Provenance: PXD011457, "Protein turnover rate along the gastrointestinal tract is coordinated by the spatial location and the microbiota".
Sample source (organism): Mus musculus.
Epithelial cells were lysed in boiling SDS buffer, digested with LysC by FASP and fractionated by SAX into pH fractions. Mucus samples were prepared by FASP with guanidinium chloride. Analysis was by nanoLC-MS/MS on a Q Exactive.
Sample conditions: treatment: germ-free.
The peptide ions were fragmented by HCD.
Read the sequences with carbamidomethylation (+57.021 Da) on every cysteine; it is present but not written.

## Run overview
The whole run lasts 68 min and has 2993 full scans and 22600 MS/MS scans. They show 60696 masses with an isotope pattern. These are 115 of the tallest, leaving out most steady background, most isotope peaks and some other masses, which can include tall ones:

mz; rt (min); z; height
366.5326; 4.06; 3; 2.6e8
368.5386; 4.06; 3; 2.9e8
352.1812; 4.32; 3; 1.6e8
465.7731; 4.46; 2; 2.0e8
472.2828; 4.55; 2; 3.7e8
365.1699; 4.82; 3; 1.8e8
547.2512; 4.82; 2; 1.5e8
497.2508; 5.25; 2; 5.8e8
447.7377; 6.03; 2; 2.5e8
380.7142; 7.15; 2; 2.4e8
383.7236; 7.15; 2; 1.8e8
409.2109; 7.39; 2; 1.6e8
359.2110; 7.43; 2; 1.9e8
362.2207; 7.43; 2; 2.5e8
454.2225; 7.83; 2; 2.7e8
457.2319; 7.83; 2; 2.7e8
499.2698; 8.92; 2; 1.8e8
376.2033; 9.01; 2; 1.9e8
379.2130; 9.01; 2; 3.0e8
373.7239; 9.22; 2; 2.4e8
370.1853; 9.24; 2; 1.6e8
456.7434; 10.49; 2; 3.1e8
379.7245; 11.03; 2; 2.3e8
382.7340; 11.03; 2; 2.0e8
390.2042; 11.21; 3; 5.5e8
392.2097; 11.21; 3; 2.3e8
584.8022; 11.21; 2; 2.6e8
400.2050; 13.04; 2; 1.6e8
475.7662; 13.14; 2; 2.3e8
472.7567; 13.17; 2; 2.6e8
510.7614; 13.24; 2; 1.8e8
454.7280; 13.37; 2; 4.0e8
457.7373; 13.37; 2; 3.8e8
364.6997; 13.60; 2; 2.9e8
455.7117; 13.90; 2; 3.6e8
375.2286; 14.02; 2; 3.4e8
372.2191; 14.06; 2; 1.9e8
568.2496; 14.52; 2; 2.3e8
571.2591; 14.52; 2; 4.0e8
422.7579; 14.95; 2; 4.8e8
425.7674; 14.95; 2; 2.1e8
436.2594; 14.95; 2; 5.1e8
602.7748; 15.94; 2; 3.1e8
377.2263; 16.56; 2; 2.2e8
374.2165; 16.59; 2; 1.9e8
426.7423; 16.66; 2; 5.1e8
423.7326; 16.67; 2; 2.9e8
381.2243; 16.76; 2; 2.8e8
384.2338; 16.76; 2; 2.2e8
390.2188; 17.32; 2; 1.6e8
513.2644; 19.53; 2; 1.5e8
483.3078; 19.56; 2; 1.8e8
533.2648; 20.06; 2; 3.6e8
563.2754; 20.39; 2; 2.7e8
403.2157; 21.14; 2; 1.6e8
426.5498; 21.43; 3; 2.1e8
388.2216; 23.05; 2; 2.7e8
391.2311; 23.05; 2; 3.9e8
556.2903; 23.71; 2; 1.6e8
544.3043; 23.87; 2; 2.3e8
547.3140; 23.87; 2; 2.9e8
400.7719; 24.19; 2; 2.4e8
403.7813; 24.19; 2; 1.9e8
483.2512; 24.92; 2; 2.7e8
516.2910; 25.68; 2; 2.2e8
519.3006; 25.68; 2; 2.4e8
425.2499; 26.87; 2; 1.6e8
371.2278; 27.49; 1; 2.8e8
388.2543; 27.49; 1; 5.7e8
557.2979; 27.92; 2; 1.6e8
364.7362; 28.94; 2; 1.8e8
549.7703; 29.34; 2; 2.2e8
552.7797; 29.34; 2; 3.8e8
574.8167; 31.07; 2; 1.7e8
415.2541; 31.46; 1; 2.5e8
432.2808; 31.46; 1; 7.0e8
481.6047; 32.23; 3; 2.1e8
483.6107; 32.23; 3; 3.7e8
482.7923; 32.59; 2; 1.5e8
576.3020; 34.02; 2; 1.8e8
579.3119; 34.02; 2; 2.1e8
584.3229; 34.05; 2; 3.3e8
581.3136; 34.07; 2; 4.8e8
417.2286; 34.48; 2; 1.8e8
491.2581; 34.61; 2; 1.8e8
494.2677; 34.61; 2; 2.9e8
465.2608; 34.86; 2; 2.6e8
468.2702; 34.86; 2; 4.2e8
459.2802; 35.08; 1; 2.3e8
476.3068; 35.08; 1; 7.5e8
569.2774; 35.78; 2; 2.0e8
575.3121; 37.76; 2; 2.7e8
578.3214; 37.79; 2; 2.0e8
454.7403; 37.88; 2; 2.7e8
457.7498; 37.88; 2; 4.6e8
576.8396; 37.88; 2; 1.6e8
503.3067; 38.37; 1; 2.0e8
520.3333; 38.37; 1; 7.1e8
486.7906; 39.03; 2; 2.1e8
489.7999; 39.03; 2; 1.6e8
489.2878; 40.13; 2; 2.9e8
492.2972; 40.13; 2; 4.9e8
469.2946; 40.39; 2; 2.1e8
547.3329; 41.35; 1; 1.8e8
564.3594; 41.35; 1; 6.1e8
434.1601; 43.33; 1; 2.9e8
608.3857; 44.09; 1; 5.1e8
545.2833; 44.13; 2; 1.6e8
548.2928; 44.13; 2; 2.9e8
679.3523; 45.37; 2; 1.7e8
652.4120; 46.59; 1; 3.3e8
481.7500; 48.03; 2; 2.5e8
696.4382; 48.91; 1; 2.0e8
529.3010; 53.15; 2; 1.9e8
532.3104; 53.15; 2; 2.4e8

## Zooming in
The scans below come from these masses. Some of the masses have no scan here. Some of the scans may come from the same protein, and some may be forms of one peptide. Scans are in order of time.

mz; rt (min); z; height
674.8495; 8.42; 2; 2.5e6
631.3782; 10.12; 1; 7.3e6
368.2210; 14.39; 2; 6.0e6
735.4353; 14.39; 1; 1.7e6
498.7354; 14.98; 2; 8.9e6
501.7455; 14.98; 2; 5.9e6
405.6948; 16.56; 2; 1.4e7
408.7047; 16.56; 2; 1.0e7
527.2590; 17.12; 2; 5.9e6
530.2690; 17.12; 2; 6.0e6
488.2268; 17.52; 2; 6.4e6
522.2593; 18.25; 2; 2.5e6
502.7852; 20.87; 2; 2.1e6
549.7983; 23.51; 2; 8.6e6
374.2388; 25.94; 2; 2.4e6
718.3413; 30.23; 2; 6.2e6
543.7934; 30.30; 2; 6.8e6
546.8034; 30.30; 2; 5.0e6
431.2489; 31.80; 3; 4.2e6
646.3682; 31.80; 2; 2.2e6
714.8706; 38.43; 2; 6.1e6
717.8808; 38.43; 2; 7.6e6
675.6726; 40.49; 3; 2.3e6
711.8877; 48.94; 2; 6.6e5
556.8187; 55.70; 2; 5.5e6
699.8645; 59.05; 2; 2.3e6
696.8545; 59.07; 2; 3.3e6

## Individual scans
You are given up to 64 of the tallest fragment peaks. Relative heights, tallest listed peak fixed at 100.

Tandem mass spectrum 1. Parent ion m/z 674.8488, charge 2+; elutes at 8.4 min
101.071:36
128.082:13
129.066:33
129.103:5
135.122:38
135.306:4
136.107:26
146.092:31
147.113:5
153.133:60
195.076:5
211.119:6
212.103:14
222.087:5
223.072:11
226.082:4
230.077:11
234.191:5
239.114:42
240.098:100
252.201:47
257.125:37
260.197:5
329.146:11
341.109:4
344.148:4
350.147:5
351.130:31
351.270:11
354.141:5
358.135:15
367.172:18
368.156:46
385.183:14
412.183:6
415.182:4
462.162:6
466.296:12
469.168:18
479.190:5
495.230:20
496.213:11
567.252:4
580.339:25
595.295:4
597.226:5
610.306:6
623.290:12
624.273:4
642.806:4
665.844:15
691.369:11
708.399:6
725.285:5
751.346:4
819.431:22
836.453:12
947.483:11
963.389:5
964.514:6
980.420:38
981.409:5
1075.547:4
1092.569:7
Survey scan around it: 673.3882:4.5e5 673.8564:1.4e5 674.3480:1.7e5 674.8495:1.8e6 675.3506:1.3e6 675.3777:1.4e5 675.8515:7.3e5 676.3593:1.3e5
Assigned peaks: {"153.133": "y1", "252.201": "y2", "351.270": "y3", "466.296": "y4", "580.339": "y5", "708.399": "y6", "836.453": "y7", "964.514": "y8", "1092.569": "y9", "257.125": "b2", "385.183": "b3", "135.122": "y1-H2O", "136.107": "y1-NH3", "234.191": "y2-H2O", "691.369": "y6-NH3", "819.431": "y7-NH3", "947.483": "y8-NH3", "1075.547": "y9-NH3", "239.114": "b2-H2O", "240.098": "b2-NH3", "367.172": "b3-H2O", "368.156": "b3-NH3", "495.230": "b4-H2O", "496.213": "b4-NH3", "623.290": "b5-H2O", "624.273": "b5-NH3", "751.346": "b6-H2O", "980.420": "b8-H2O", "981.409": "b8-NH3", "101.071": "a1", "665.844": "precursor-H2O²⁺", "230.077": "int(ND)", "329.146": "int(NDV)", "358.135": "int(QND)"}
ID: QQQQQQNDVVK[+6.0201] (99%)
From: Ras-related protein Rab-35 (Rab35, Q6PHN9)

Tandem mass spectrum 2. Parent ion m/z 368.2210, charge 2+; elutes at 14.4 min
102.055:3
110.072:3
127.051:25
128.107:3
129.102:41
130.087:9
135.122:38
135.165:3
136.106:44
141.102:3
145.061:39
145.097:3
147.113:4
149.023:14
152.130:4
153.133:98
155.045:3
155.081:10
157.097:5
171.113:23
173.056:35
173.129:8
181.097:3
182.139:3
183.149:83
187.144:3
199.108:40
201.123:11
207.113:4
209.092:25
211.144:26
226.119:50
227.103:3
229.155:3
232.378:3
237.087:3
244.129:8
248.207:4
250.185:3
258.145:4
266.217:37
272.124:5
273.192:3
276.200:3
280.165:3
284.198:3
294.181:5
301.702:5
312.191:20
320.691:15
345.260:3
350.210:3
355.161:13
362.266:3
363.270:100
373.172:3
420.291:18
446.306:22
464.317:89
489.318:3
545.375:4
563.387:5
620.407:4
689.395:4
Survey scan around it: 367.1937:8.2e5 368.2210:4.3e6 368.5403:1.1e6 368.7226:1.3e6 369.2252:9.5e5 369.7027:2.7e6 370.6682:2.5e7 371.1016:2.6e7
Assigned peaks: {"153.133": "y1", "266.217": "y2", "363.270": "y3", "464.317": "y4", "563.387": "y5", "620.407": "y6", "173.056": "b2", "272.124": "b3", "373.172": "b4", "135.122": "y1-H2O", "136.106": "y1-NH3", "248.207": "y2-H2O", "345.260": "y3-H2O", "446.306": "y4-H2O", "545.375": "y5-H2O", "273.192": "y5-H2O²⁺", "301.702": "y6-H2O²⁺", "155.045": "b2-H2O", "355.161": "b4-H2O", "145.061": "a2", "244.129": "a3", "129.102": "int(GV-CO)", "157.097": "int(GV)", "171.113": "int(TP-CO)", "173.129": "int(VT-CO)", "181.097": "int(TP-H2O)", "183.149": "int(PI-CO)", "199.108": "int(TP)", "201.123": "int(VT)", "211.144": "int(PI)", "258.145": "int(GVT)", "294.181": "int(TPI-H2O)", "312.191": "int(TPI)"}
ID: DGVTPIK[+6.0201] (99%)
From: Caspase-7 (Casp7, P97864)

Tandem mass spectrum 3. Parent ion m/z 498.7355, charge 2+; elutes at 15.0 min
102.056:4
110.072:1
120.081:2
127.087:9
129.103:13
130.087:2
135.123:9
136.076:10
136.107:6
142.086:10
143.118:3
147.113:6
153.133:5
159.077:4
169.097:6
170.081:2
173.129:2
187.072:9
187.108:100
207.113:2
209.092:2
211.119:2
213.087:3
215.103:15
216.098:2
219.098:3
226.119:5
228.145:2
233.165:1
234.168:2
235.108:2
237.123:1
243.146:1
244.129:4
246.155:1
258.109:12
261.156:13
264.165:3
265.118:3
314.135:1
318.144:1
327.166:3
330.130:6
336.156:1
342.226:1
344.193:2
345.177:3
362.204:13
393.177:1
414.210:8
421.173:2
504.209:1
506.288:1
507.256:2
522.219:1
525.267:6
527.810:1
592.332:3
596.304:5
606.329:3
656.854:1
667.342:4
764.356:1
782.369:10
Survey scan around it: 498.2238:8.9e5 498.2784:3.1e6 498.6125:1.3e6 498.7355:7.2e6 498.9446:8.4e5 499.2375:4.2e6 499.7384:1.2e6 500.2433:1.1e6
Assigned peaks: {"147.113": "y1", "261.156": "y2", "362.204": "y3", "525.267": "y4", "596.304": "y5", "667.342": "y6", "782.369": "y7", "215.103": "b2", "330.130": "b3", "129.103": "y1-H2O", "130.087": "y1-NH3", "243.146": "y2-H2O", "244.129": "y2-NH3", "344.193": "y3-H2O", "345.177": "y3-NH3", "507.256": "y4-H2O", "764.356": "y7-H2O", "187.108": "a2", "159.077": "int(DA-CO)", "187.072": "int(DA)", "207.113": "int(AY-CO)", "216.098": "int(TN)", "235.108": "int(AY)", "237.123": "int(YT-CO)", "258.109": "int(DAA)", "265.118": "int(YT)", "318.144": "int(AYT-H2O)", "336.156": "int(AYT)", "421.173": "int(DAAY)", "136.076": "imm(Y)"}
ID: DVDAAYTNK (99%)
From: Keratin, type II cytoskeletal 7 (Krt7, Q9DCV7) (or a close relative)

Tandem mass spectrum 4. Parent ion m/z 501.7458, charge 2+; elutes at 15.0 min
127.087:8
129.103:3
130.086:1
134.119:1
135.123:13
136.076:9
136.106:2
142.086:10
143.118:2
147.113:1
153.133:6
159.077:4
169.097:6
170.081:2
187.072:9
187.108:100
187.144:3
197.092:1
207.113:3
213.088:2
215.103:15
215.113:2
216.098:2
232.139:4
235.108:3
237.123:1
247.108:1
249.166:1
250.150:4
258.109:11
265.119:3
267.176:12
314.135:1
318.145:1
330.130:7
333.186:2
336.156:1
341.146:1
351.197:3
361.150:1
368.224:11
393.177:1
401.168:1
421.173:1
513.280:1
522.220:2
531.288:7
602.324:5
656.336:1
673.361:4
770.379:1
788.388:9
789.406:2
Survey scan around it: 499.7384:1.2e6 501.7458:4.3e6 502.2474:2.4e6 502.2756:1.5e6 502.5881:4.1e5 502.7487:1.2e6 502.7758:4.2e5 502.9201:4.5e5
Against scan 3, the neutral mass is about 6.02 Da heavier. Shared peaks include scan 3's b2 and b3. Shifted by that mass: scan 3's y1 to 153.133, y2 to 267.176, y3 to 368.224, y4 to 531.288, y5 to 602.324.
Assigned peaks: {"153.133": "y1", "267.176": "y2", "368.224": "y3", "531.288": "y4", "602.324": "y5", "673.361": "y6", "788.388": "y7", "215.103": "b2", "330.130": "b3", "401.168": "b4", "135.123": "y1-H2O", "136.106": "y1-NH3", "249.166": "y2-H2O", "250.150": "y2-NH3", "351.197": "y3-NH3", "513.280": "y4-H2O", "656.336": "y6-NH3", "770.379": "y7-H2O", "197.092": "b2-H2O", "187.108": "a2", "159.077": "int(DA-CO)", "187.072": "int(DA)", "207.113": "int(AY-CO)", "216.098": "int(TN)", "235.108": "int(AY)", "237.123": "int(YT-CO)", "247.108": "int(YT-H2O)", "258.109": "int(DAA)", "265.119": "int(YT)", "318.145": "int(AYT-H2O)", "336.156": "int(AYT)", "421.173": "int(DAAY)", "136.076": "imm(Y)"}
ID: DVDAAYTNK[+6.0201] (99%)
From: Keratin, type II cytoskeletal 7 (Krt7, Q9DCV7) (or a close relative)

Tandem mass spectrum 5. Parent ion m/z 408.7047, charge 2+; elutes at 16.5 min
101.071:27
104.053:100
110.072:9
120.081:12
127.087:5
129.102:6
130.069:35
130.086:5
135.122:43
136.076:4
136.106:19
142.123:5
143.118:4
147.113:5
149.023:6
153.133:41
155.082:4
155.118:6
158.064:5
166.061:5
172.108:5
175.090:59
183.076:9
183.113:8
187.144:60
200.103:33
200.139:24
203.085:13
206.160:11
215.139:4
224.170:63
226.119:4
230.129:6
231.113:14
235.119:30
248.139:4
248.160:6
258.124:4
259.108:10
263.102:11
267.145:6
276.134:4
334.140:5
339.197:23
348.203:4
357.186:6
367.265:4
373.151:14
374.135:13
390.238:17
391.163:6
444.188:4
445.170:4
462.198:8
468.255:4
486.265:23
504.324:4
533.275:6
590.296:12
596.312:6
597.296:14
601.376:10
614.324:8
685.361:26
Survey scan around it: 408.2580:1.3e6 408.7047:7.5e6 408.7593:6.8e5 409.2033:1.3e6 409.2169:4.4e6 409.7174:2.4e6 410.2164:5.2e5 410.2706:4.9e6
Assigned peaks: {"153.133": "y1", "224.170": "y2", "339.197": "y3", "486.265": "y4", "614.324": "y5", "685.361": "y6", "203.085": "b2", "135.122": "y1-H2O", "136.106": "y1-NH3", "206.160": "y2-H2O", "468.255": "y4-H2O", "596.312": "y5-H2O", "597.296": "y5-NH3", "175.090": "a2", "172.108": "int(AQ-CO)", "200.103": "int(AQ)", "248.139": "int(QF-CO)", "263.102": "int(FD)", "276.134": "int(QF)", "334.140": "int(FDA)", "391.163": "int(QFD)", "462.198": "int(AQFD)", "101.071": "imm(Q)", "104.053": "imm(M)", "120.081": "imm(F)"}
ID: MAQFDAK[+6.0201] (99%)
From: Elongation factor 1-gamma (Eef1g, Q9D8N0)

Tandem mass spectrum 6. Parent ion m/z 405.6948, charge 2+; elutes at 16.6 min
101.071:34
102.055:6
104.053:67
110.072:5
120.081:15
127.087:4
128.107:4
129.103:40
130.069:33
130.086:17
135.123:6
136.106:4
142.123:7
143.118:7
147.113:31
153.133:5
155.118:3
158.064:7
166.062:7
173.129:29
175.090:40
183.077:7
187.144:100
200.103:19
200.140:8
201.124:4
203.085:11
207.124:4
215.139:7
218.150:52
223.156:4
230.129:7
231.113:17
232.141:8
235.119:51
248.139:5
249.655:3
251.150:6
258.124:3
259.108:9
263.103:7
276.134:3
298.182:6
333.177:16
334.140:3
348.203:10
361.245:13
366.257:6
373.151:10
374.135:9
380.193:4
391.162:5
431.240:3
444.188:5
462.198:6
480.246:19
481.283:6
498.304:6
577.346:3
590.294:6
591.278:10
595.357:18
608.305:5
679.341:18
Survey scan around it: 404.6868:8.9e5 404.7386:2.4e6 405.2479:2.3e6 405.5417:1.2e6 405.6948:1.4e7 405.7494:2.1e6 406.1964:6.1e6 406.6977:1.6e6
Against scan 5, the neutral mass is about 6.02 Da lighter. The peaks in common include scan 5's b2. Shifted by that mass: scan 5's y1 to 147.113, y2 to 218.150, y3 to 333.177, y4 to 480.246, y5 to 608.305.
Assigned peaks: {"147.113": "y1", "218.150": "y2", "333.177": "y3", "480.246": "y4", "608.305": "y5", "679.341": "y6", "203.085": "b2", "129.103": "y1-H2O", "130.086": "y1-NH3", "200.140": "y2-H2O", "201.124": "y2-NH3", "590.294": "y5-H2O", "591.278": "y5-NH3", "175.090": "a2", "334.140": "int(FDA)", "391.162": "int(QFD)", "462.198": "int(AQFD)", "101.071": "imm(Q)", "104.053": "imm(M)", "120.081": "imm(F)"}
ID: MAQFDAK (99%)
From: Elongation factor 1-gamma (Eef1g, Q9D8N0)

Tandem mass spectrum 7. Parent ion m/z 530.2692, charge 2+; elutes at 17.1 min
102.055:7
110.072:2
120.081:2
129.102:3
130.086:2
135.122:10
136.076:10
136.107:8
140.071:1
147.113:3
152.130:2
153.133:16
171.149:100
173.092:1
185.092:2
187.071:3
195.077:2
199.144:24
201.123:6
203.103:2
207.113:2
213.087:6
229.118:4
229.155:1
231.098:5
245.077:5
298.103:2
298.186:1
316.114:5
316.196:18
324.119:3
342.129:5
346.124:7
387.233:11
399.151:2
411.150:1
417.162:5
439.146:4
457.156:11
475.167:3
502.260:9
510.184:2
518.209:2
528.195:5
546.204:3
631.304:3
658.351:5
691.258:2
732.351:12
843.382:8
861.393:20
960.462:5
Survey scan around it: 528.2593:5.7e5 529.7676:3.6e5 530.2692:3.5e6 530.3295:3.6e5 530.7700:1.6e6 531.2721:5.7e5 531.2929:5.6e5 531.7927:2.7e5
Assigned peaks: {"153.133": "y1", "316.196": "y2", "387.233": "y3", "502.260": "y4", "631.304": "y5", "732.351": "y6", "861.393": "y7", "960.462": "y8", "199.144": "b2", "135.122": "y1-H2O", "136.107": "y1-NH3", "298.186": "y2-H2O", "843.382": "y7-H2O", "171.149": "a2", "187.071": "int(DA)", "201.123": "int(VE-CO)", "203.103": "int(ET-CO)", "213.087": "int(ET-H2O)", "229.118": "int(VE)", "231.098": "int(ET)", "245.077": "int(ED)", "298.103": "int(EDA-H2O)", "316.114": "int(EDA)", "346.124": "int(TED)", "417.162": "int(TEDA)", "475.167": "int(ETED)", "102.055": "imm(E)", "136.076": "imm(Y)"}
ID: VVETEDAYK[+6.0201] (99%)
From: Ras-related protein Rab-35 (Rab35, Q6PHN9)

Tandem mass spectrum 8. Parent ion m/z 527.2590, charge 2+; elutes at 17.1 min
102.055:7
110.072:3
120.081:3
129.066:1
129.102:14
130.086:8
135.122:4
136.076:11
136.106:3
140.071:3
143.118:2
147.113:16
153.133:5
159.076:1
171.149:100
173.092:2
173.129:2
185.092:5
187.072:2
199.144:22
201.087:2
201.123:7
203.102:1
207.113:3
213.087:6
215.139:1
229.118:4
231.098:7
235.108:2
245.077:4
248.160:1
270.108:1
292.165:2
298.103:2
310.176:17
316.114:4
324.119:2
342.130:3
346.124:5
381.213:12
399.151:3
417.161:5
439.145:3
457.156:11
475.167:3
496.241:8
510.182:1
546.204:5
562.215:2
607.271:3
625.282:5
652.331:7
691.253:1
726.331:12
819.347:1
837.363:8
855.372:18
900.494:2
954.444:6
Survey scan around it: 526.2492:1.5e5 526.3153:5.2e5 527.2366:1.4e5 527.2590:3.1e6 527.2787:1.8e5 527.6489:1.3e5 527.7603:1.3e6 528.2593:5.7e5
Relative to scan 7, this peptide measures about 6.02 Da lighter. The peaks in common include that scan's b2. Moved by the same mass: scan 7's y1 to 147.113, y2 to 310.176, y3 to 381.213, y4 to 496.241, y5 to 625.282.
Assigned peaks: {"147.113": "y1", "310.176": "y2", "381.213": "y3", "496.241": "y4", "625.282": "y5", "726.331": "y6", "855.372": "y7", "954.444": "y8", "199.144": "b2", "129.102": "y1-H2O", "130.086": "y1-NH3", "292.165": "y2-H2O", "607.271": "y5-H2O", "837.363": "y7-H2O", "171.149": "a2", "159.076": "int(DA-CO)", "187.072": "int(DA)", "201.123": "int(VE-CO)", "203.102": "int(ET-CO)", "207.113": "int(AY-CO)", "213.087": "int(ET-H2O)", "229.118": "int(VE)", "231.098": "int(ET)", "235.108": "int(AY)", "245.077": "int(ED)", "298.103": "int(EDA-H2O)", "316.114": "int(EDA)", "346.124": "int(TED)", "417.161": "int(TEDA)", "475.167": "int(ETED)", "102.055": "imm(E)", "136.076": "imm(Y)"}
ID: VVETEDAYK (99%)
From: Ras-related protein Rab-35 (Rab35, Q6PHN9)

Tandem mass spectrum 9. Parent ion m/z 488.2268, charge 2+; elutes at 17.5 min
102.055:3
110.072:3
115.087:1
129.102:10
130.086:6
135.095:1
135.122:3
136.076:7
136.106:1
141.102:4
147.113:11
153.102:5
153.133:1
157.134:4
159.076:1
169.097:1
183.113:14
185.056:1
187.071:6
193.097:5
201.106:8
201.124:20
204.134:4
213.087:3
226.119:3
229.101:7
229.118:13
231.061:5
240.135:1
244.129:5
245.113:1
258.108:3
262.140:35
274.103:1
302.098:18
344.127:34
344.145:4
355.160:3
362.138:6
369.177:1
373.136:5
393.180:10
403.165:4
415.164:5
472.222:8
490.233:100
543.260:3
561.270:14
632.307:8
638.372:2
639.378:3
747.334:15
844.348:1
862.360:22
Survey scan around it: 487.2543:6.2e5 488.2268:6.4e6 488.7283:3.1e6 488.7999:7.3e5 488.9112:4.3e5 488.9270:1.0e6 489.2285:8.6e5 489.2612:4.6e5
Assigned peaks: {"147.113": "y1", "262.140": "y2", "393.180": "y3", "490.233": "y4", "561.270": "y5", "632.307": "y6", "747.334": "y7", "862.360": "y8", "229.118": "b2", "344.145": "b3", "129.102": "y1-H2O", "130.086": "y1-NH3", "244.129": "y2-H2O", "245.113": "y2-NH3", "472.222": "y4-H2O", "543.260": "y5-H2O", "844.348": "y8-H2O", "201.124": "a2", "141.102": "int(AP-CO)", "159.076": "int(DA-CO)", "169.097": "int(AP)", "187.071": "int(DA)", "201.106": "int(PM-CO)", "229.101": "int(PM)", "231.061": "int(DD)", "240.135": "int(AAP)", "258.108": "int(DAA)", "302.098": "int(DDA)", "344.127": "int(PMD)", "355.160": "int(DAAP)", "373.136": "int(DDAA)", "415.164": "int(APMD)"}
ID: IDDAAPMDK (99%)
From: Alcohol dehydrogenase 6A (class V) (Adh6a, E9Q5Z6)

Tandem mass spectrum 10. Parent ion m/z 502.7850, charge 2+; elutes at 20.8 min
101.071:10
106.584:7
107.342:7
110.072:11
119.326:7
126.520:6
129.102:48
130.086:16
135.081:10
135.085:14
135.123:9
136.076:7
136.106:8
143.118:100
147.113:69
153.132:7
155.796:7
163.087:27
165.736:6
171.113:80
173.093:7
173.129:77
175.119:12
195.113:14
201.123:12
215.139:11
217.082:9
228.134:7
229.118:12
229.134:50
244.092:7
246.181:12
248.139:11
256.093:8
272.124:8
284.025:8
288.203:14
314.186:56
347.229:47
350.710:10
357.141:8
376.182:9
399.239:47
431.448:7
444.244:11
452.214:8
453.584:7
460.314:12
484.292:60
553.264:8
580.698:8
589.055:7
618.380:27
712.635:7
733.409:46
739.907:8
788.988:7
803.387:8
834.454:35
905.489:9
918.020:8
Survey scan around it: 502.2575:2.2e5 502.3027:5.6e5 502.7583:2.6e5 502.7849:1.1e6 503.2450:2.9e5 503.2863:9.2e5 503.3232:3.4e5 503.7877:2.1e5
Assigned peaks: {"147.113": "y1", "246.181": "y2", "347.229": "y3", "460.314": "y4", "618.380": "y6", "733.409": "y7", "834.454": "y8", "905.489": "y9", "171.113": "b2", "129.102": "y1-H2O", "130.086": "y1-NH3", "444.244": "y9-H2O²⁺", "143.118": "a2"}
ID: VATDGTITVK (99%)
From: Cadherin-1 (Cdh1, P09803)

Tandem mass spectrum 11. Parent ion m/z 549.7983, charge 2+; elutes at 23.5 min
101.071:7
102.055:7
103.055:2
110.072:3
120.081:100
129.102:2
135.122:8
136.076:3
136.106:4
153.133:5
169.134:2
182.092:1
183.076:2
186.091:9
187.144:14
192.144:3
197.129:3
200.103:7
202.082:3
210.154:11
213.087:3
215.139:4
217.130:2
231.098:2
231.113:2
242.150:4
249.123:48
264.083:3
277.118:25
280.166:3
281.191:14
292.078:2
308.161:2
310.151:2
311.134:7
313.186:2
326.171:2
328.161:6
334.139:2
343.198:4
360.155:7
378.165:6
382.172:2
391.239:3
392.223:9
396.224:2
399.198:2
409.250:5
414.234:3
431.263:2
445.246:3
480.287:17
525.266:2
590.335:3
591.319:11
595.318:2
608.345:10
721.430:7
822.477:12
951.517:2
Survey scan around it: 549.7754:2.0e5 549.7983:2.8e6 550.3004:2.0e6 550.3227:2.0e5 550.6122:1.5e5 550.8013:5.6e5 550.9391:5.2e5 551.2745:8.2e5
Assigned peaks: {"153.133": "y1", "210.154": "y2", "281.191": "y3", "409.250": "y4", "480.287": "y5", "608.345": "y6", "721.430": "y7", "822.477": "y8", "951.517": "y9", "277.118": "b2", "378.165": "b3", "135.122": "y1-H2O", "136.106": "y1-NH3", "192.144": "y2-H2O", "391.239": "y4-H2O", "392.223": "y4-NH3", "591.319": "y6-NH3", "360.155": "b3-H2O", "249.123": "a2", "187.144": "int(TL-CO)", "197.129": "int(TL-H2O)", "200.103": "int(QA)", "213.087": "int(ET-H2O)", "215.139": "int(TL)", "231.098": "int(ET)", "242.150": "int(LQ)", "313.186": "int(LQA)", "328.161": "int(QAQ)", "343.198": "int(TLQ)", "399.198": "int(QAQA)", "414.234": "int(TLQA)", "101.071": "imm(Q)", "102.055": "imm(E)", "120.081": "imm(F)"}
ID: FETLQAQAGK[+6.0201] (99%)
From: Keratin, type II cytoskeletal 7 (Krt7, Q9DCV7) (or a close relative)

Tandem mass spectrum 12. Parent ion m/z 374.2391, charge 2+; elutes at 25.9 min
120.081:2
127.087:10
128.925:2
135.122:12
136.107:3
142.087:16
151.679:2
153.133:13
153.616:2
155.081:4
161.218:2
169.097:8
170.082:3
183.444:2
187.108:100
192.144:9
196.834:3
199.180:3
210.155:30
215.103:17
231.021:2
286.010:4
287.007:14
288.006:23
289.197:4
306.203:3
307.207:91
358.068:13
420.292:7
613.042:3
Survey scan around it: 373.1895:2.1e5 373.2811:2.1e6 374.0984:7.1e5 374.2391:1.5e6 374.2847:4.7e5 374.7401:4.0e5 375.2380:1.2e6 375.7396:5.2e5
Assigned peaks: {"153.133": "y1", "210.155": "y2", "307.207": "y3", "420.292": "y4", "215.103": "b2", "135.122": "y1-H2O", "136.107": "y1-NH3", "192.144": "y2-H2O", "289.197": "y3-H2O", "187.108": "a2", "127.087": "int(PG-CO)", "155.081": "int(PG)"}
ID: DVLIPGK[+6.0201] (99%)
From: Endoplasmic reticulum resident protein 44 (Erp44, Q9D1Q6)

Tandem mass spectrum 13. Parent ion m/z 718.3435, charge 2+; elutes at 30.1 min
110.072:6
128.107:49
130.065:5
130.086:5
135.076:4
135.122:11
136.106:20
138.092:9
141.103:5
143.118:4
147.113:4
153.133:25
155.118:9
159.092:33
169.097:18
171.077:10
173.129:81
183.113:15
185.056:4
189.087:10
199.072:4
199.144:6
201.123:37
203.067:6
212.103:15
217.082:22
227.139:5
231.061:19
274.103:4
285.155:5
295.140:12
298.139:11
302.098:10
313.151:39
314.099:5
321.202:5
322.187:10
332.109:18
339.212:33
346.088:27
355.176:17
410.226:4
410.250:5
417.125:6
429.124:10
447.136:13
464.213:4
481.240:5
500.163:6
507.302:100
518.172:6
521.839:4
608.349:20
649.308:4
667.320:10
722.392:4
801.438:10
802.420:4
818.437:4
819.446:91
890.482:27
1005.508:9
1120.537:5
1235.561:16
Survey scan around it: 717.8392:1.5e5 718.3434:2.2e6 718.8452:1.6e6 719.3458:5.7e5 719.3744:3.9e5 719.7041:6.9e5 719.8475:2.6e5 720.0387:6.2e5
Assigned peaks: {"153.133": "y1", "339.212": "y2", "410.250": "y3", "507.302": "y4", "608.349": "y5", "722.392": "y6", "819.446": "y7", "410.226": "y7²⁺", "890.482": "y8", "1005.508": "y9", "1120.537": "y10", "1235.561": "y11", "201.123": "b2", "135.122": "y1-H2O", "136.106": "y1-NH3", "321.202": "y2-H2O", "322.187": "y2-NH3", "801.438": "y7-H2O", "802.420": "y7-NH3", "183.113": "b2-H2O", "298.139": "b3-H2O", "173.129": "a2", "141.103": "int(AP-CO)", "169.097": "int(AP)", "189.087": "int(TD-CO)", "199.072": "int(TD-H2O)", "203.067": "int(DD-CO)", "212.103": "int(PN)", "217.082": "int(TD)", "231.061": "int(DD)", "295.140": "int(PNT-H2O)", "302.098": "int(DDA)", "313.151": "int(PNT)", "314.099": "int(TDD-H2O)", "332.109": "int(TDD)", "346.088": "int(DDD)", "355.176": "int(PAW)", "417.125": "int(DDDA)", "447.136": "int(TDDD)", "481.240": "int(PNTPA)", "667.320": "int(PNTPAW)", "159.092": "imm(W)"}
ID: VTDDDAPNTPAWK[+6.0201] (99%)
From: Cadherin-1 (Cdh1, P09803)

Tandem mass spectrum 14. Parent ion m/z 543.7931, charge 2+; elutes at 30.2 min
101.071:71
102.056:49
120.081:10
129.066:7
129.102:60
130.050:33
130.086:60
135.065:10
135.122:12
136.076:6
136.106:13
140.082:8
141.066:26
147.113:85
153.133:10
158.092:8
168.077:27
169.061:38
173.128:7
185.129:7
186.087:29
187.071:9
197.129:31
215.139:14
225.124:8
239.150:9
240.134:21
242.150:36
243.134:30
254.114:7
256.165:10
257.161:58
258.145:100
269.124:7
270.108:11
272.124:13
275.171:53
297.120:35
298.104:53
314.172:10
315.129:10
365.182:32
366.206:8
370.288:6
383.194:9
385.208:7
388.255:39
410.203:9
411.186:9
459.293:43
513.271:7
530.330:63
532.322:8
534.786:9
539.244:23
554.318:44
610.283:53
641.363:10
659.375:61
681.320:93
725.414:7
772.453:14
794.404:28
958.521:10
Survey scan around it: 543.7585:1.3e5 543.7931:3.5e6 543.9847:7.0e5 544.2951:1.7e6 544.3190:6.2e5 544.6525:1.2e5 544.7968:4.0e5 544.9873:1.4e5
Assigned peaks: {"147.113": "y1", "275.171": "y2", "388.255": "y3", "459.293": "y4", "530.330": "y5", "659.375": "y6", "772.453": "y7", "958.521": "y9", "186.087": "b2", "315.129": "b3", "129.102": "y1-H2O", "130.086": "y1-NH3", "257.161": "y2-H2O", "258.145": "y2-NH3", "641.363": "y6-H2O", "168.077": "b2-H2O", "169.061": "b2-NH3", "297.120": "b3-H2O", "298.104": "b3-NH3", "410.203": "b4-H2O", "411.186": "b4-NH3", "539.244": "b5-H2O", "610.283": "b6-H2O", "681.320": "b7-H2O", "794.404": "b8-H2O", "101.071": "a1", "158.092": "a2", "534.786": "precursor-H2O²⁺", "185.129": "int(AL)", "187.071": "int(GE)", "215.139": "int(EL-CO)", "225.124": "int(EL-H2O)", "242.150": "int(LQ)", "243.134": "int(EL)", "254.114": "int(EAA-H2O)", "256.165": "int(AAL)", "272.124": "int(EAA)", "314.172": "int(LEA)", "385.208": "int(LEAA)", "102.056": "imm(E)"}
ID: QGELEAALQK (99%)
From: Keratin, type II cytoskeletal 7 (Krt7, Q9DCV7) (or a close relative)

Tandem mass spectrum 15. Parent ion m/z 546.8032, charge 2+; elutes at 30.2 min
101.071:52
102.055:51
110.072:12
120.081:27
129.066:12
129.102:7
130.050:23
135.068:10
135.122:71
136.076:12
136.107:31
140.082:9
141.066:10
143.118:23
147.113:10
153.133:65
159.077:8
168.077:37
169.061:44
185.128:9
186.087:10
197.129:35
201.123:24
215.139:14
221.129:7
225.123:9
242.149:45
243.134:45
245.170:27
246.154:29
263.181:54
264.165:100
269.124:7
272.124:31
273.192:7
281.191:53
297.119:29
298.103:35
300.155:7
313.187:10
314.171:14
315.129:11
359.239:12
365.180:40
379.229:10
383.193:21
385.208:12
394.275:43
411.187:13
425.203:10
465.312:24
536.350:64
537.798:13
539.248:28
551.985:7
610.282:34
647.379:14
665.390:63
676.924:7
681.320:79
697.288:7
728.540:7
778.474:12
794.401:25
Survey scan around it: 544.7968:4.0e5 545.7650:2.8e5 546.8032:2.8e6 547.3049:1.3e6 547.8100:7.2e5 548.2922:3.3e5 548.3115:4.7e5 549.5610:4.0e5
Relative to scan 14, the neutral mass is about 6.02 Da heavier. The peaks in common include that scan's b2 and b3. Shifted by that mass: scan 14's y1 to 153.133, y2 to 281.191, y3 to 394.275, y4 to 465.312, y5 to 536.350.
Assigned peaks: {"153.133": "y1", "281.191": "y2", "394.275": "y3", "465.312": "y4", "536.350": "y5", "665.390": "y6", "778.474": "y7", "186.087": "b2", "315.129": "b3", "135.122": "y1-H2O", "136.107": "y1-NH3", "263.181": "y2-H2O", "264.165": "y2-NH3", "647.379": "y6-H2O", "168.077": "b2-H2O", "169.061": "b2-NH3", "297.119": "b3-H2O", "298.103": "b3-NH3", "411.187": "b4-NH3", "539.248": "b5-H2O", "610.282": "b6-H2O", "681.320": "b7-H2O", "794.401": "b8-H2O", "101.071": "a1", "537.798": "precursor-H2O²⁺", "185.128": "int(AL)", "215.139": "int(EL-CO)", "225.123": "int(EL-H2O)", "242.149": "int(LQ)", "243.134": "int(EL)", "272.124": "int(EAA)", "300.155": "int(GEL)", "313.187": "int(ALQ)", "314.171": "int(LEA)", "385.208": "int(LEAA)", "102.055": "imm(E)"}
ID: QGELEAALQK[+6.0201] (99%)
From: Keratin, type II cytoskeletal 7 (Krt7, Q9DCV7) (or a close relative)

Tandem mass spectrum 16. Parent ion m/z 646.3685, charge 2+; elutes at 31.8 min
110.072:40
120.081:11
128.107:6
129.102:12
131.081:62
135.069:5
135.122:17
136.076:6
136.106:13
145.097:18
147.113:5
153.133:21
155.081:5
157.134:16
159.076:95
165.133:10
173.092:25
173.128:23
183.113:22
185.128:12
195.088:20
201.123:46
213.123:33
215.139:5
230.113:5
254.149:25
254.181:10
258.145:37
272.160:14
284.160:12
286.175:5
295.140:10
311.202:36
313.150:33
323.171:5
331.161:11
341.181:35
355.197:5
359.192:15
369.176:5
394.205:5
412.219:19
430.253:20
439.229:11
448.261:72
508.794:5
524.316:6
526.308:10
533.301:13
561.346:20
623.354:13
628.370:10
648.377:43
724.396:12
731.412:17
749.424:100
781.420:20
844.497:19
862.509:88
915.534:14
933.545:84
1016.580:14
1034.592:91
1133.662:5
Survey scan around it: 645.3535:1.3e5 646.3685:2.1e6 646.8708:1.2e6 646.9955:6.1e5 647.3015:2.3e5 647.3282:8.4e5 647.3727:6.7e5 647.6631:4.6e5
Assigned peaks: {"153.133": "y1", "254.181": "y2", "311.202": "y3", "448.261": "y4", "561.346": "y5", "648.377": "y6", "749.424": "y7", "862.509": "y8", "933.545": "y9", "1034.592": "y10", "1133.662": "y11", "159.076": "b2", "258.145": "b3", "359.192": "b4", "135.122": "y1-H2O", "136.106": "y1-NH3", "430.253": "y4-H2O", "731.412": "y7-H2O", "844.497": "y8-H2O", "915.534": "y9-H2O", "1016.580": "y10-H2O", "508.794": "y10-H2O²⁺", "341.181": "b4-H2O", "412.219": "b5-H2O", "131.081": "a2", "145.097": "int(TA-CO)", "155.081": "int(TA-H2O)", "157.134": "int(AL-CO)", "173.092": "int(TA)", "173.128": "int(VT-CO)", "183.113": "int(VT-H2O)", "185.128": "int(AL)", "195.088": "int(HG)", "201.123": "int(VT)", "215.139": "int(LT)", "254.149": "int(AVT-H2O)", "272.160": "int(AVT)", "286.175": "int(TAL)", "439.229": "int(TSLH)", "110.072": "imm(H)"}
ID: SAVTALTSLHGTK[+6.0201] (99%)
From: Carboxypeptidase A1 (Cpa1, Q7TPZ8)

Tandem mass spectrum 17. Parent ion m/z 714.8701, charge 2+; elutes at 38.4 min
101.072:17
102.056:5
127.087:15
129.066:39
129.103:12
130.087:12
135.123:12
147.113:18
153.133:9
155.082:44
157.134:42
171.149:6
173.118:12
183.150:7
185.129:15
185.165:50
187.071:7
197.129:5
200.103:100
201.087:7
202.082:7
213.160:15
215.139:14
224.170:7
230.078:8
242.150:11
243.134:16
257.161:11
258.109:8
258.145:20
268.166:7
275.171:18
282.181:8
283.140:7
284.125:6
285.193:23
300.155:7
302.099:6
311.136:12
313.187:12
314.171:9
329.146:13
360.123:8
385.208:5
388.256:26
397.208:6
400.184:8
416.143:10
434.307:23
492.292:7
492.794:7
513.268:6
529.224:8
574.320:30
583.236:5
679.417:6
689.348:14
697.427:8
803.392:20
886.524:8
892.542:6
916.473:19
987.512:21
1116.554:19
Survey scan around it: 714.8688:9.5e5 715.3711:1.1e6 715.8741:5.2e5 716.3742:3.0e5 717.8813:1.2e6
Assigned peaks: {"147.113": "y1", "275.171": "y2", "388.256": "y3", "574.320": "y5", "689.348": "y6", "803.392": "y7", "916.473": "y8", "987.512": "y9", "1116.554": "y10", "129.066": "b2", "200.103": "b3", "313.187": "b4", "513.268": "b6", "129.103": "y1-H2O", "130.087": "y1-NH3", "257.161": "y2-H2O", "258.145": "y2-NH3", "101.072": "a2", "285.193": "a4", "157.134": "int(AI-CO)", "185.129": "int(AI)", "187.071": "int(GE)", "201.087": "int(EA)", "202.082": "int(ND-CO)", "215.139": "int(IE-CO)", "230.078": "int(ND)", "242.150": "int(LQ)", "243.134": "int(IE)", "300.155": "int(GEL)", "302.099": "int(DGE)", "314.171": "int(AIE)", "385.208": "int(AAIE)", "400.184": "int(LNDG)", "416.143": "int(NDGE)", "102.056": "imm(E)"}
ID: GAAIEALNDGELQK (99%)
From: Hsc70-interacting protein (St13, Q99L47)

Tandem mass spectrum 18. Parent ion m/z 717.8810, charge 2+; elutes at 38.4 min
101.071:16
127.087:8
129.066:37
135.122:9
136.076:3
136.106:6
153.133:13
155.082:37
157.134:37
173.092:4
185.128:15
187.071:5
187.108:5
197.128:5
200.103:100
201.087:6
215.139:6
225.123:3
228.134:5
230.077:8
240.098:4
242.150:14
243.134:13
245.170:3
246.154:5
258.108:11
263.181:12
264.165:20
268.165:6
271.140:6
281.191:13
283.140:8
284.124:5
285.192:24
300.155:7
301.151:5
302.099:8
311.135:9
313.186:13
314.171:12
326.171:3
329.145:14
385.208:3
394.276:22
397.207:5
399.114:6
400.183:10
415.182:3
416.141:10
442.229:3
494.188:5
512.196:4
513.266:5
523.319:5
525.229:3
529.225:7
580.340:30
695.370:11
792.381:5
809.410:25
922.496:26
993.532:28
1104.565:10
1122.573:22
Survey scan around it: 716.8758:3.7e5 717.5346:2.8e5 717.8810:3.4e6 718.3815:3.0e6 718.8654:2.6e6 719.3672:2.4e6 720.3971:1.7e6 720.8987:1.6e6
Relative to scan 17, the neutral mass is about 6.02 Da heavier. Shared peaks include scan 17's b2, b3, b4 and b6. Moved by the same mass: that scan's y1 to 153.133, y2 to 281.191, y3 to 394.276, y5 to 580.340, y6 to 695.370.
Assigned peaks: {"153.133": "y1", "281.191": "y2", "394.276": "y3", "523.319": "y4", "580.340": "y5", "695.370": "y6", "809.410": "y7", "922.496": "y8", "993.532": "y9", "1122.573": "y10", "129.066": "b2", "200.103": "b3", "313.186": "b4", "442.229": "b5", "513.266": "b6", "135.122": "y1-H2O", "136.106": "y1-NH3", "263.181": "y2-H2O", "264.165": "y2-NH3", "792.381": "y7-NH3", "1104.565": "y10-H2O", "101.071": "a2", "285.192": "a4", "157.134": "int(AI-CO)", "173.092": "int(EA-CO)", "185.128": "int(AI)", "187.071": "int(GE)", "201.087": "int(EA)", "215.139": "int(IE-CO)", "225.123": "int(IE-H2O)", "228.134": "int(LN)", "230.077": "int(ND)", "242.150": "int(LQ)", "243.134": "int(IE)", "300.155": "int(GEL)", "302.099": "int(DGE)", "314.171": "int(AIE)", "385.208": "int(AAIE)", "400.183": "int(LNDG)", "415.182": "int(DGEL)", "416.141": "int(NDGE)"}
ID: GAAIEALNDGELQK[+6.0201] (99%)
From: Hsc70-interacting protein (St13, Q99L47)

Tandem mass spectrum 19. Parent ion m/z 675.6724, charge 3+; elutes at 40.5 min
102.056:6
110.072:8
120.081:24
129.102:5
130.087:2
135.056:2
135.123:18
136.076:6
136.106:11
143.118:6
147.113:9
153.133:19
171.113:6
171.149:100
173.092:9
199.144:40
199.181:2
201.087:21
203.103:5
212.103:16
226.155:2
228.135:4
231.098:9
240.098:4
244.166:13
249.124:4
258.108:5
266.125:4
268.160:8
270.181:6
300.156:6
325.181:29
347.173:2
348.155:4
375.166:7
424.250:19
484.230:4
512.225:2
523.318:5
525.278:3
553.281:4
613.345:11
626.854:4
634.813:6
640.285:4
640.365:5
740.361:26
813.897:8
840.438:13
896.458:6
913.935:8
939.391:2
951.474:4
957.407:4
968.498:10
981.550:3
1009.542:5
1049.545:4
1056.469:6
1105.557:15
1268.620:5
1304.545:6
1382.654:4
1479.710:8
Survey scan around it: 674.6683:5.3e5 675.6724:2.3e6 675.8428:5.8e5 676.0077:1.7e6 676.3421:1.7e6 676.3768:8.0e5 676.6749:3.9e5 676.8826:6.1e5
Assigned peaks: {"153.133": "y1", "268.160": "y2", "325.181": "y3", "424.250": "y4", "523.318": "y5", "840.438": "y8", "968.498": "y9", "1105.557": "y10", "553.281": "y10²⁺", "1268.620": "y11", "634.813": "y11²⁺", "1382.654": "y12", "1479.710": "y13", "740.361": "y13²⁺", "813.897": "y14²⁺", "913.935": "y16²⁺", "199.144": "b2", "270.181": "b3", "135.123": "y1-H2O", "136.106": "y1-NH3", "951.474": "y9-NH3", "171.149": "a2", "143.118": "int(VA-CO)", "171.113": "int(VA)", "173.092": "int(AE-CO)", "201.087": "int(AE)", "212.103": "int(PN)", "266.125": "int(HQ)", "300.156": "int(VAE)", "348.155": "int(AEF)", "375.166": "int(PNY)", "512.225": "int(PNYH)", "640.285": "int(PNYHQ)", "102.056": "imm(E)", "110.072": "imm(H)", "120.081": "imm(F)", "136.076": "imm(Y)"}
ID: VVAEFPNYHQTSEVVGDK[+6.0201] (99%)
From: Gastrotropin (Fabp6, P51162)

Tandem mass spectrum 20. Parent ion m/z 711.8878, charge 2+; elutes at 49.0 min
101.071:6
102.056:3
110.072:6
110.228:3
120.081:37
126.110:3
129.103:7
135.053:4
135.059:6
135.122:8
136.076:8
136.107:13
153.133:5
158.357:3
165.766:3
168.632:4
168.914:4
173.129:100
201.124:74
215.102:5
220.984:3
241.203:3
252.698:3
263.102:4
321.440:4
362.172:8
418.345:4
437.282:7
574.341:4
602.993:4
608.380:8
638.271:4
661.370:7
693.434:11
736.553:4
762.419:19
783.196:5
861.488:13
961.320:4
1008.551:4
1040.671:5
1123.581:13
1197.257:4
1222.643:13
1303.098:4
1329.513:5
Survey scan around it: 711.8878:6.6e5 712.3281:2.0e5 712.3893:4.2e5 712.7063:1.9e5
Assigned peaks: {"153.133": "y1", "437.282": "y4", "574.341": "y5", "661.370": "y6", "762.419": "y7", "861.488": "y8", "1008.551": "y9", "1123.581": "y10", "1222.643": "y11", "201.124": "b2", "135.122": "y1-H2O", "136.107": "y1-NH3", "173.129": "a2", "215.102": "int(VD)", "263.102": "int(DF)", "362.172": "int(VDF)", "110.072": "imm(H)", "120.081": "imm(F)"}
ID: SIVDFVTSHGNIK[+6.0201] (99%)
From: Carboxypeptidase A1 (Cpa1, Q7TPZ8)

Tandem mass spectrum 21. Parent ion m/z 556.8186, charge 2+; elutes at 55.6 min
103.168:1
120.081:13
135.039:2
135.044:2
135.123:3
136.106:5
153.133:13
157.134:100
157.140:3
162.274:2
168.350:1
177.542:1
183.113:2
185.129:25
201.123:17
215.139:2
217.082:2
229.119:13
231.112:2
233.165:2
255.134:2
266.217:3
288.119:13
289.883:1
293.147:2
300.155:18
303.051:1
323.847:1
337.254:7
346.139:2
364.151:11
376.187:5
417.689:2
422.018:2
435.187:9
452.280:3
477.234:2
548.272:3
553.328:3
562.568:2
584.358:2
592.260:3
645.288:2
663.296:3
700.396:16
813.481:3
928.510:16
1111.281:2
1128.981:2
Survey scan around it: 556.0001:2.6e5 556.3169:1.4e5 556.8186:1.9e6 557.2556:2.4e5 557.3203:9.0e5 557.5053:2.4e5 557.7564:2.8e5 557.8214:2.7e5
Assigned peaks: {"153.133": "y1", "266.217": "y2", "337.254": "y3", "452.280": "y4", "553.328": "y5", "700.396": "y6", "813.481": "y7", "928.510": "y8", "185.129": "b2", "300.155": "b3", "135.123": "y1-H2O", "136.106": "y1-NH3", "157.134": "a2", "201.123": "int(ID-CO)", "217.082": "int(TD)", "229.119": "int(ID)", "288.119": "int(TDA)", "346.139": "int(FTD-H2O)", "364.151": "int(FTD)", "376.187": "int(DLF)", "435.187": "int(FTDA)", "477.234": "int(DLFT)", "120.081": "imm(F)"}
ID: AIDLFTDAIK[+6.0201] (99%)
From: Hsc70-interacting protein (St13, Q99L47)

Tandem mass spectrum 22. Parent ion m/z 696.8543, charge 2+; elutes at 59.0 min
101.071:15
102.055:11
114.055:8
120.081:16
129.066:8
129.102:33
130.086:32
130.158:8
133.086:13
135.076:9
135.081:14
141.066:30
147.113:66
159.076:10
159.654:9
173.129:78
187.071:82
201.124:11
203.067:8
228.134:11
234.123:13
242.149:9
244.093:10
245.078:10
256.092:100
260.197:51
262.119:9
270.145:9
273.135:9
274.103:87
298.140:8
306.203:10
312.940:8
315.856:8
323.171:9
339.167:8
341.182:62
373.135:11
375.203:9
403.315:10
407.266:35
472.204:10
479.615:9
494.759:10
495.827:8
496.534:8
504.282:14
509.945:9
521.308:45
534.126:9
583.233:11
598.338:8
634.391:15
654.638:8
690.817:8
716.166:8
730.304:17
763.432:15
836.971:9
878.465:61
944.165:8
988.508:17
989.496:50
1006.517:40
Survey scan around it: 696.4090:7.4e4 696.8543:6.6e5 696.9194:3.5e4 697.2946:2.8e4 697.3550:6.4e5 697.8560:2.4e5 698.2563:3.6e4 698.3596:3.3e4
Assigned peaks: {"147.113": "y1", "260.197": "y2", "407.266": "y3", "521.308": "y4", "634.391": "y5", "763.432": "y6", "878.465": "y7", "1006.517": "y8", "187.071": "b2", "274.103": "b3", "129.102": "y1-H2O", "130.086": "y1-NH3", "504.282": "y4-NH3", "988.508": "y8-H2O", "989.496": "y8-NH3", "494.759": "y8-H2O²⁺", "256.092": "b3-H2O", "159.076": "a2", "173.129": "int(SL-CO)", "201.124": "int(SL)", "203.067": "int(DS)", "228.134": "int(IN)", "234.123": "int(NF-CO)", "242.149": "int(LQ)", "244.093": "int(QD)", "245.078": "int(DE)", "262.119": "int(NF)", "373.135": "int(QDE)", "375.203": "int(INF)", "472.204": "int(DEIN)", "101.071": "imm(Q)", "102.055": "imm(E)", "120.081": "imm(F)"}
ID: ADSLQDEINFLK (99%)
From: Keratin, type II cytoskeletal 7 (Krt7, Q9DCV7) (or a close relative)

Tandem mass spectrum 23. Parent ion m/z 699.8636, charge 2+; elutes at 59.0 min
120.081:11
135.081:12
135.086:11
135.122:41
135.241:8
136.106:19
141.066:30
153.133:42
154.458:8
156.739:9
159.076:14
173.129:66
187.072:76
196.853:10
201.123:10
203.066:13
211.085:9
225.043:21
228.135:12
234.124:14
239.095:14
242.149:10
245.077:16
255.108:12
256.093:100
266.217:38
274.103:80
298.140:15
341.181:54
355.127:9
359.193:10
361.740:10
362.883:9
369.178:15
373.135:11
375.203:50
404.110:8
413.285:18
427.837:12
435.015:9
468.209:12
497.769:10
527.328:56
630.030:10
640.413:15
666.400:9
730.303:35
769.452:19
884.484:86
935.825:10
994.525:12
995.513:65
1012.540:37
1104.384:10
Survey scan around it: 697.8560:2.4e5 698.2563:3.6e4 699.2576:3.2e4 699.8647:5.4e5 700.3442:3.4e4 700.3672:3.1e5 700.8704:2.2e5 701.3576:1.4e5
Against scan 22, this peptide measures about 6.02 Da heavier. Shared peaks include that scan's b2 and b3. Moved by the same mass: that scan's y1 to 153.133, y2 to 266.217, y3 to 413.285, y4 to 527.328, y5 to 640.413.
Assigned peaks: {"153.133": "y1", "266.217": "y2", "413.285": "y3", "527.328": "y4", "640.413": "y5", "769.452": "y6", "884.484": "y7", "1012.540": "y8", "187.072": "b2", "274.103": "b3", "135.122": "y1-H2O", "136.106": "y1-NH3", "994.525": "y8-H2O", "995.513": "y8-NH3", "497.769": "y8-H2O²⁺", "256.093": "b3-H2O", "369.178": "b4-H2O", "159.076": "a2", "173.129": "int(SL-CO)", "201.123": "int(SL)", "203.066": "int(DS)", "228.135": "int(IN)", "242.149": "int(LQ)", "245.077": "int(DE)", "355.127": "int(QDE-H2O)", "373.135": "int(QDE)", "375.203": "int(INF)", "120.081": "imm(F)"}
ID: ADSLQDEINFLK[+6.0201] (99%)
From: Keratin, type II cytoskeletal 7 (Krt7, Q9DCV7) (or a close relative)

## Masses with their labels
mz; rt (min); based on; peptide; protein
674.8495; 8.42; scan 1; QQQQQQNDVVK[+6.0201]; Rab35
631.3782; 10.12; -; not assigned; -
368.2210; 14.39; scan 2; DGVTPIK[+6.0201]; Casp7
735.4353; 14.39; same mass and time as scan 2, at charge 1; DGVTPIK[+6.0201]; Casp7
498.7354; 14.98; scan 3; DVDAAYTNK; Krt7 (or a close relative)
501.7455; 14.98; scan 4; DVDAAYTNK[+6.0201]; Krt7 (or a close relative)
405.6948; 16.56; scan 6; MAQFDAK; Eef1g
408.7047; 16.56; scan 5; MAQFDAK[+6.0201]; Eef1g
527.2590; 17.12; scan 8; VVETEDAYK; Rab35
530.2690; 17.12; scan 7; VVETEDAYK[+6.0201]; Rab35
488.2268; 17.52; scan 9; IDDAAPMDK; Adh6a
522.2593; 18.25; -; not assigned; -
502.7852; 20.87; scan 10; VATDGTITVK; Cdh1
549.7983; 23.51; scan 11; FETLQAQAGK[+6.0201]; Krt7 (or a close relative)
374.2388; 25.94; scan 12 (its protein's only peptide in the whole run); DVLIPGK[+6.0201]; Erp44 (rests on one peptide)
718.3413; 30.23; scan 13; VTDDDAPNTPAWK[+6.0201]; Cdh1
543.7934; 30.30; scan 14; QGELEAALQK; Krt7 (or a close relative)
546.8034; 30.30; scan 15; QGELEAALQK[+6.0201]; Krt7 (or a close relative)
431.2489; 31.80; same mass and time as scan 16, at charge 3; SAVTALTSLHGTK[+6.0201]; Cpa1
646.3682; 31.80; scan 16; SAVTALTSLHGTK[+6.0201]; Cpa1
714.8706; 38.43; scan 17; GAAIEALNDGELQK; St13
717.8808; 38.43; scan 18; GAAIEALNDGELQK[+6.0201]; St13
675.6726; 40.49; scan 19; VVAEFPNYHQTSEVVGDK[+6.0201]; Fabp6
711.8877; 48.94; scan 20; SIVDFVTSHGNIK[+6.0201]; Cpa1
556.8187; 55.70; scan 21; AIDLFTDAIK[+6.0201]; St13
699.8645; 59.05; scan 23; ADSLQDEINFLK[+6.0201]; Krt7 (or a close relative)
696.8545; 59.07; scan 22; ADSLQDEINFLK; Krt7 (or a close relative)

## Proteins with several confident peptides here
- Scans 1, 7 and 8: 2 peptides of Ras-related protein Rab-35 (Rab35, Q6PHN9). These scans cover residues 129-137 and 179-189 of its 201 residues.
- Scans 3, 4, 11, 14, 15, 22 and 23: 4 peptides of Keratin, type II cytoskeletal 7 (Krt7, Q9DCV7). These scans cover residues 194-202, 209-220, 281-290 and 348-357 of its 457 residues.
- Scans 10 and 13: 2 peptides of Cadherin-1 (Cdh1, P09803). These scans cover residues 79-88 and 400-412 of its 884 residues.
- Scans 16 and 20: 2 peptides of Carboxypeptidase A1 (Cpa1, Q7TPZ8). These scans cover residues 288-300 and 335-347 of its 419 residues.
- Scans 17, 18 and 21: 2 peptides of Hsc70-interacting protein (St13, Q99L47). These scans cover residues 118-141 of its 371 residues.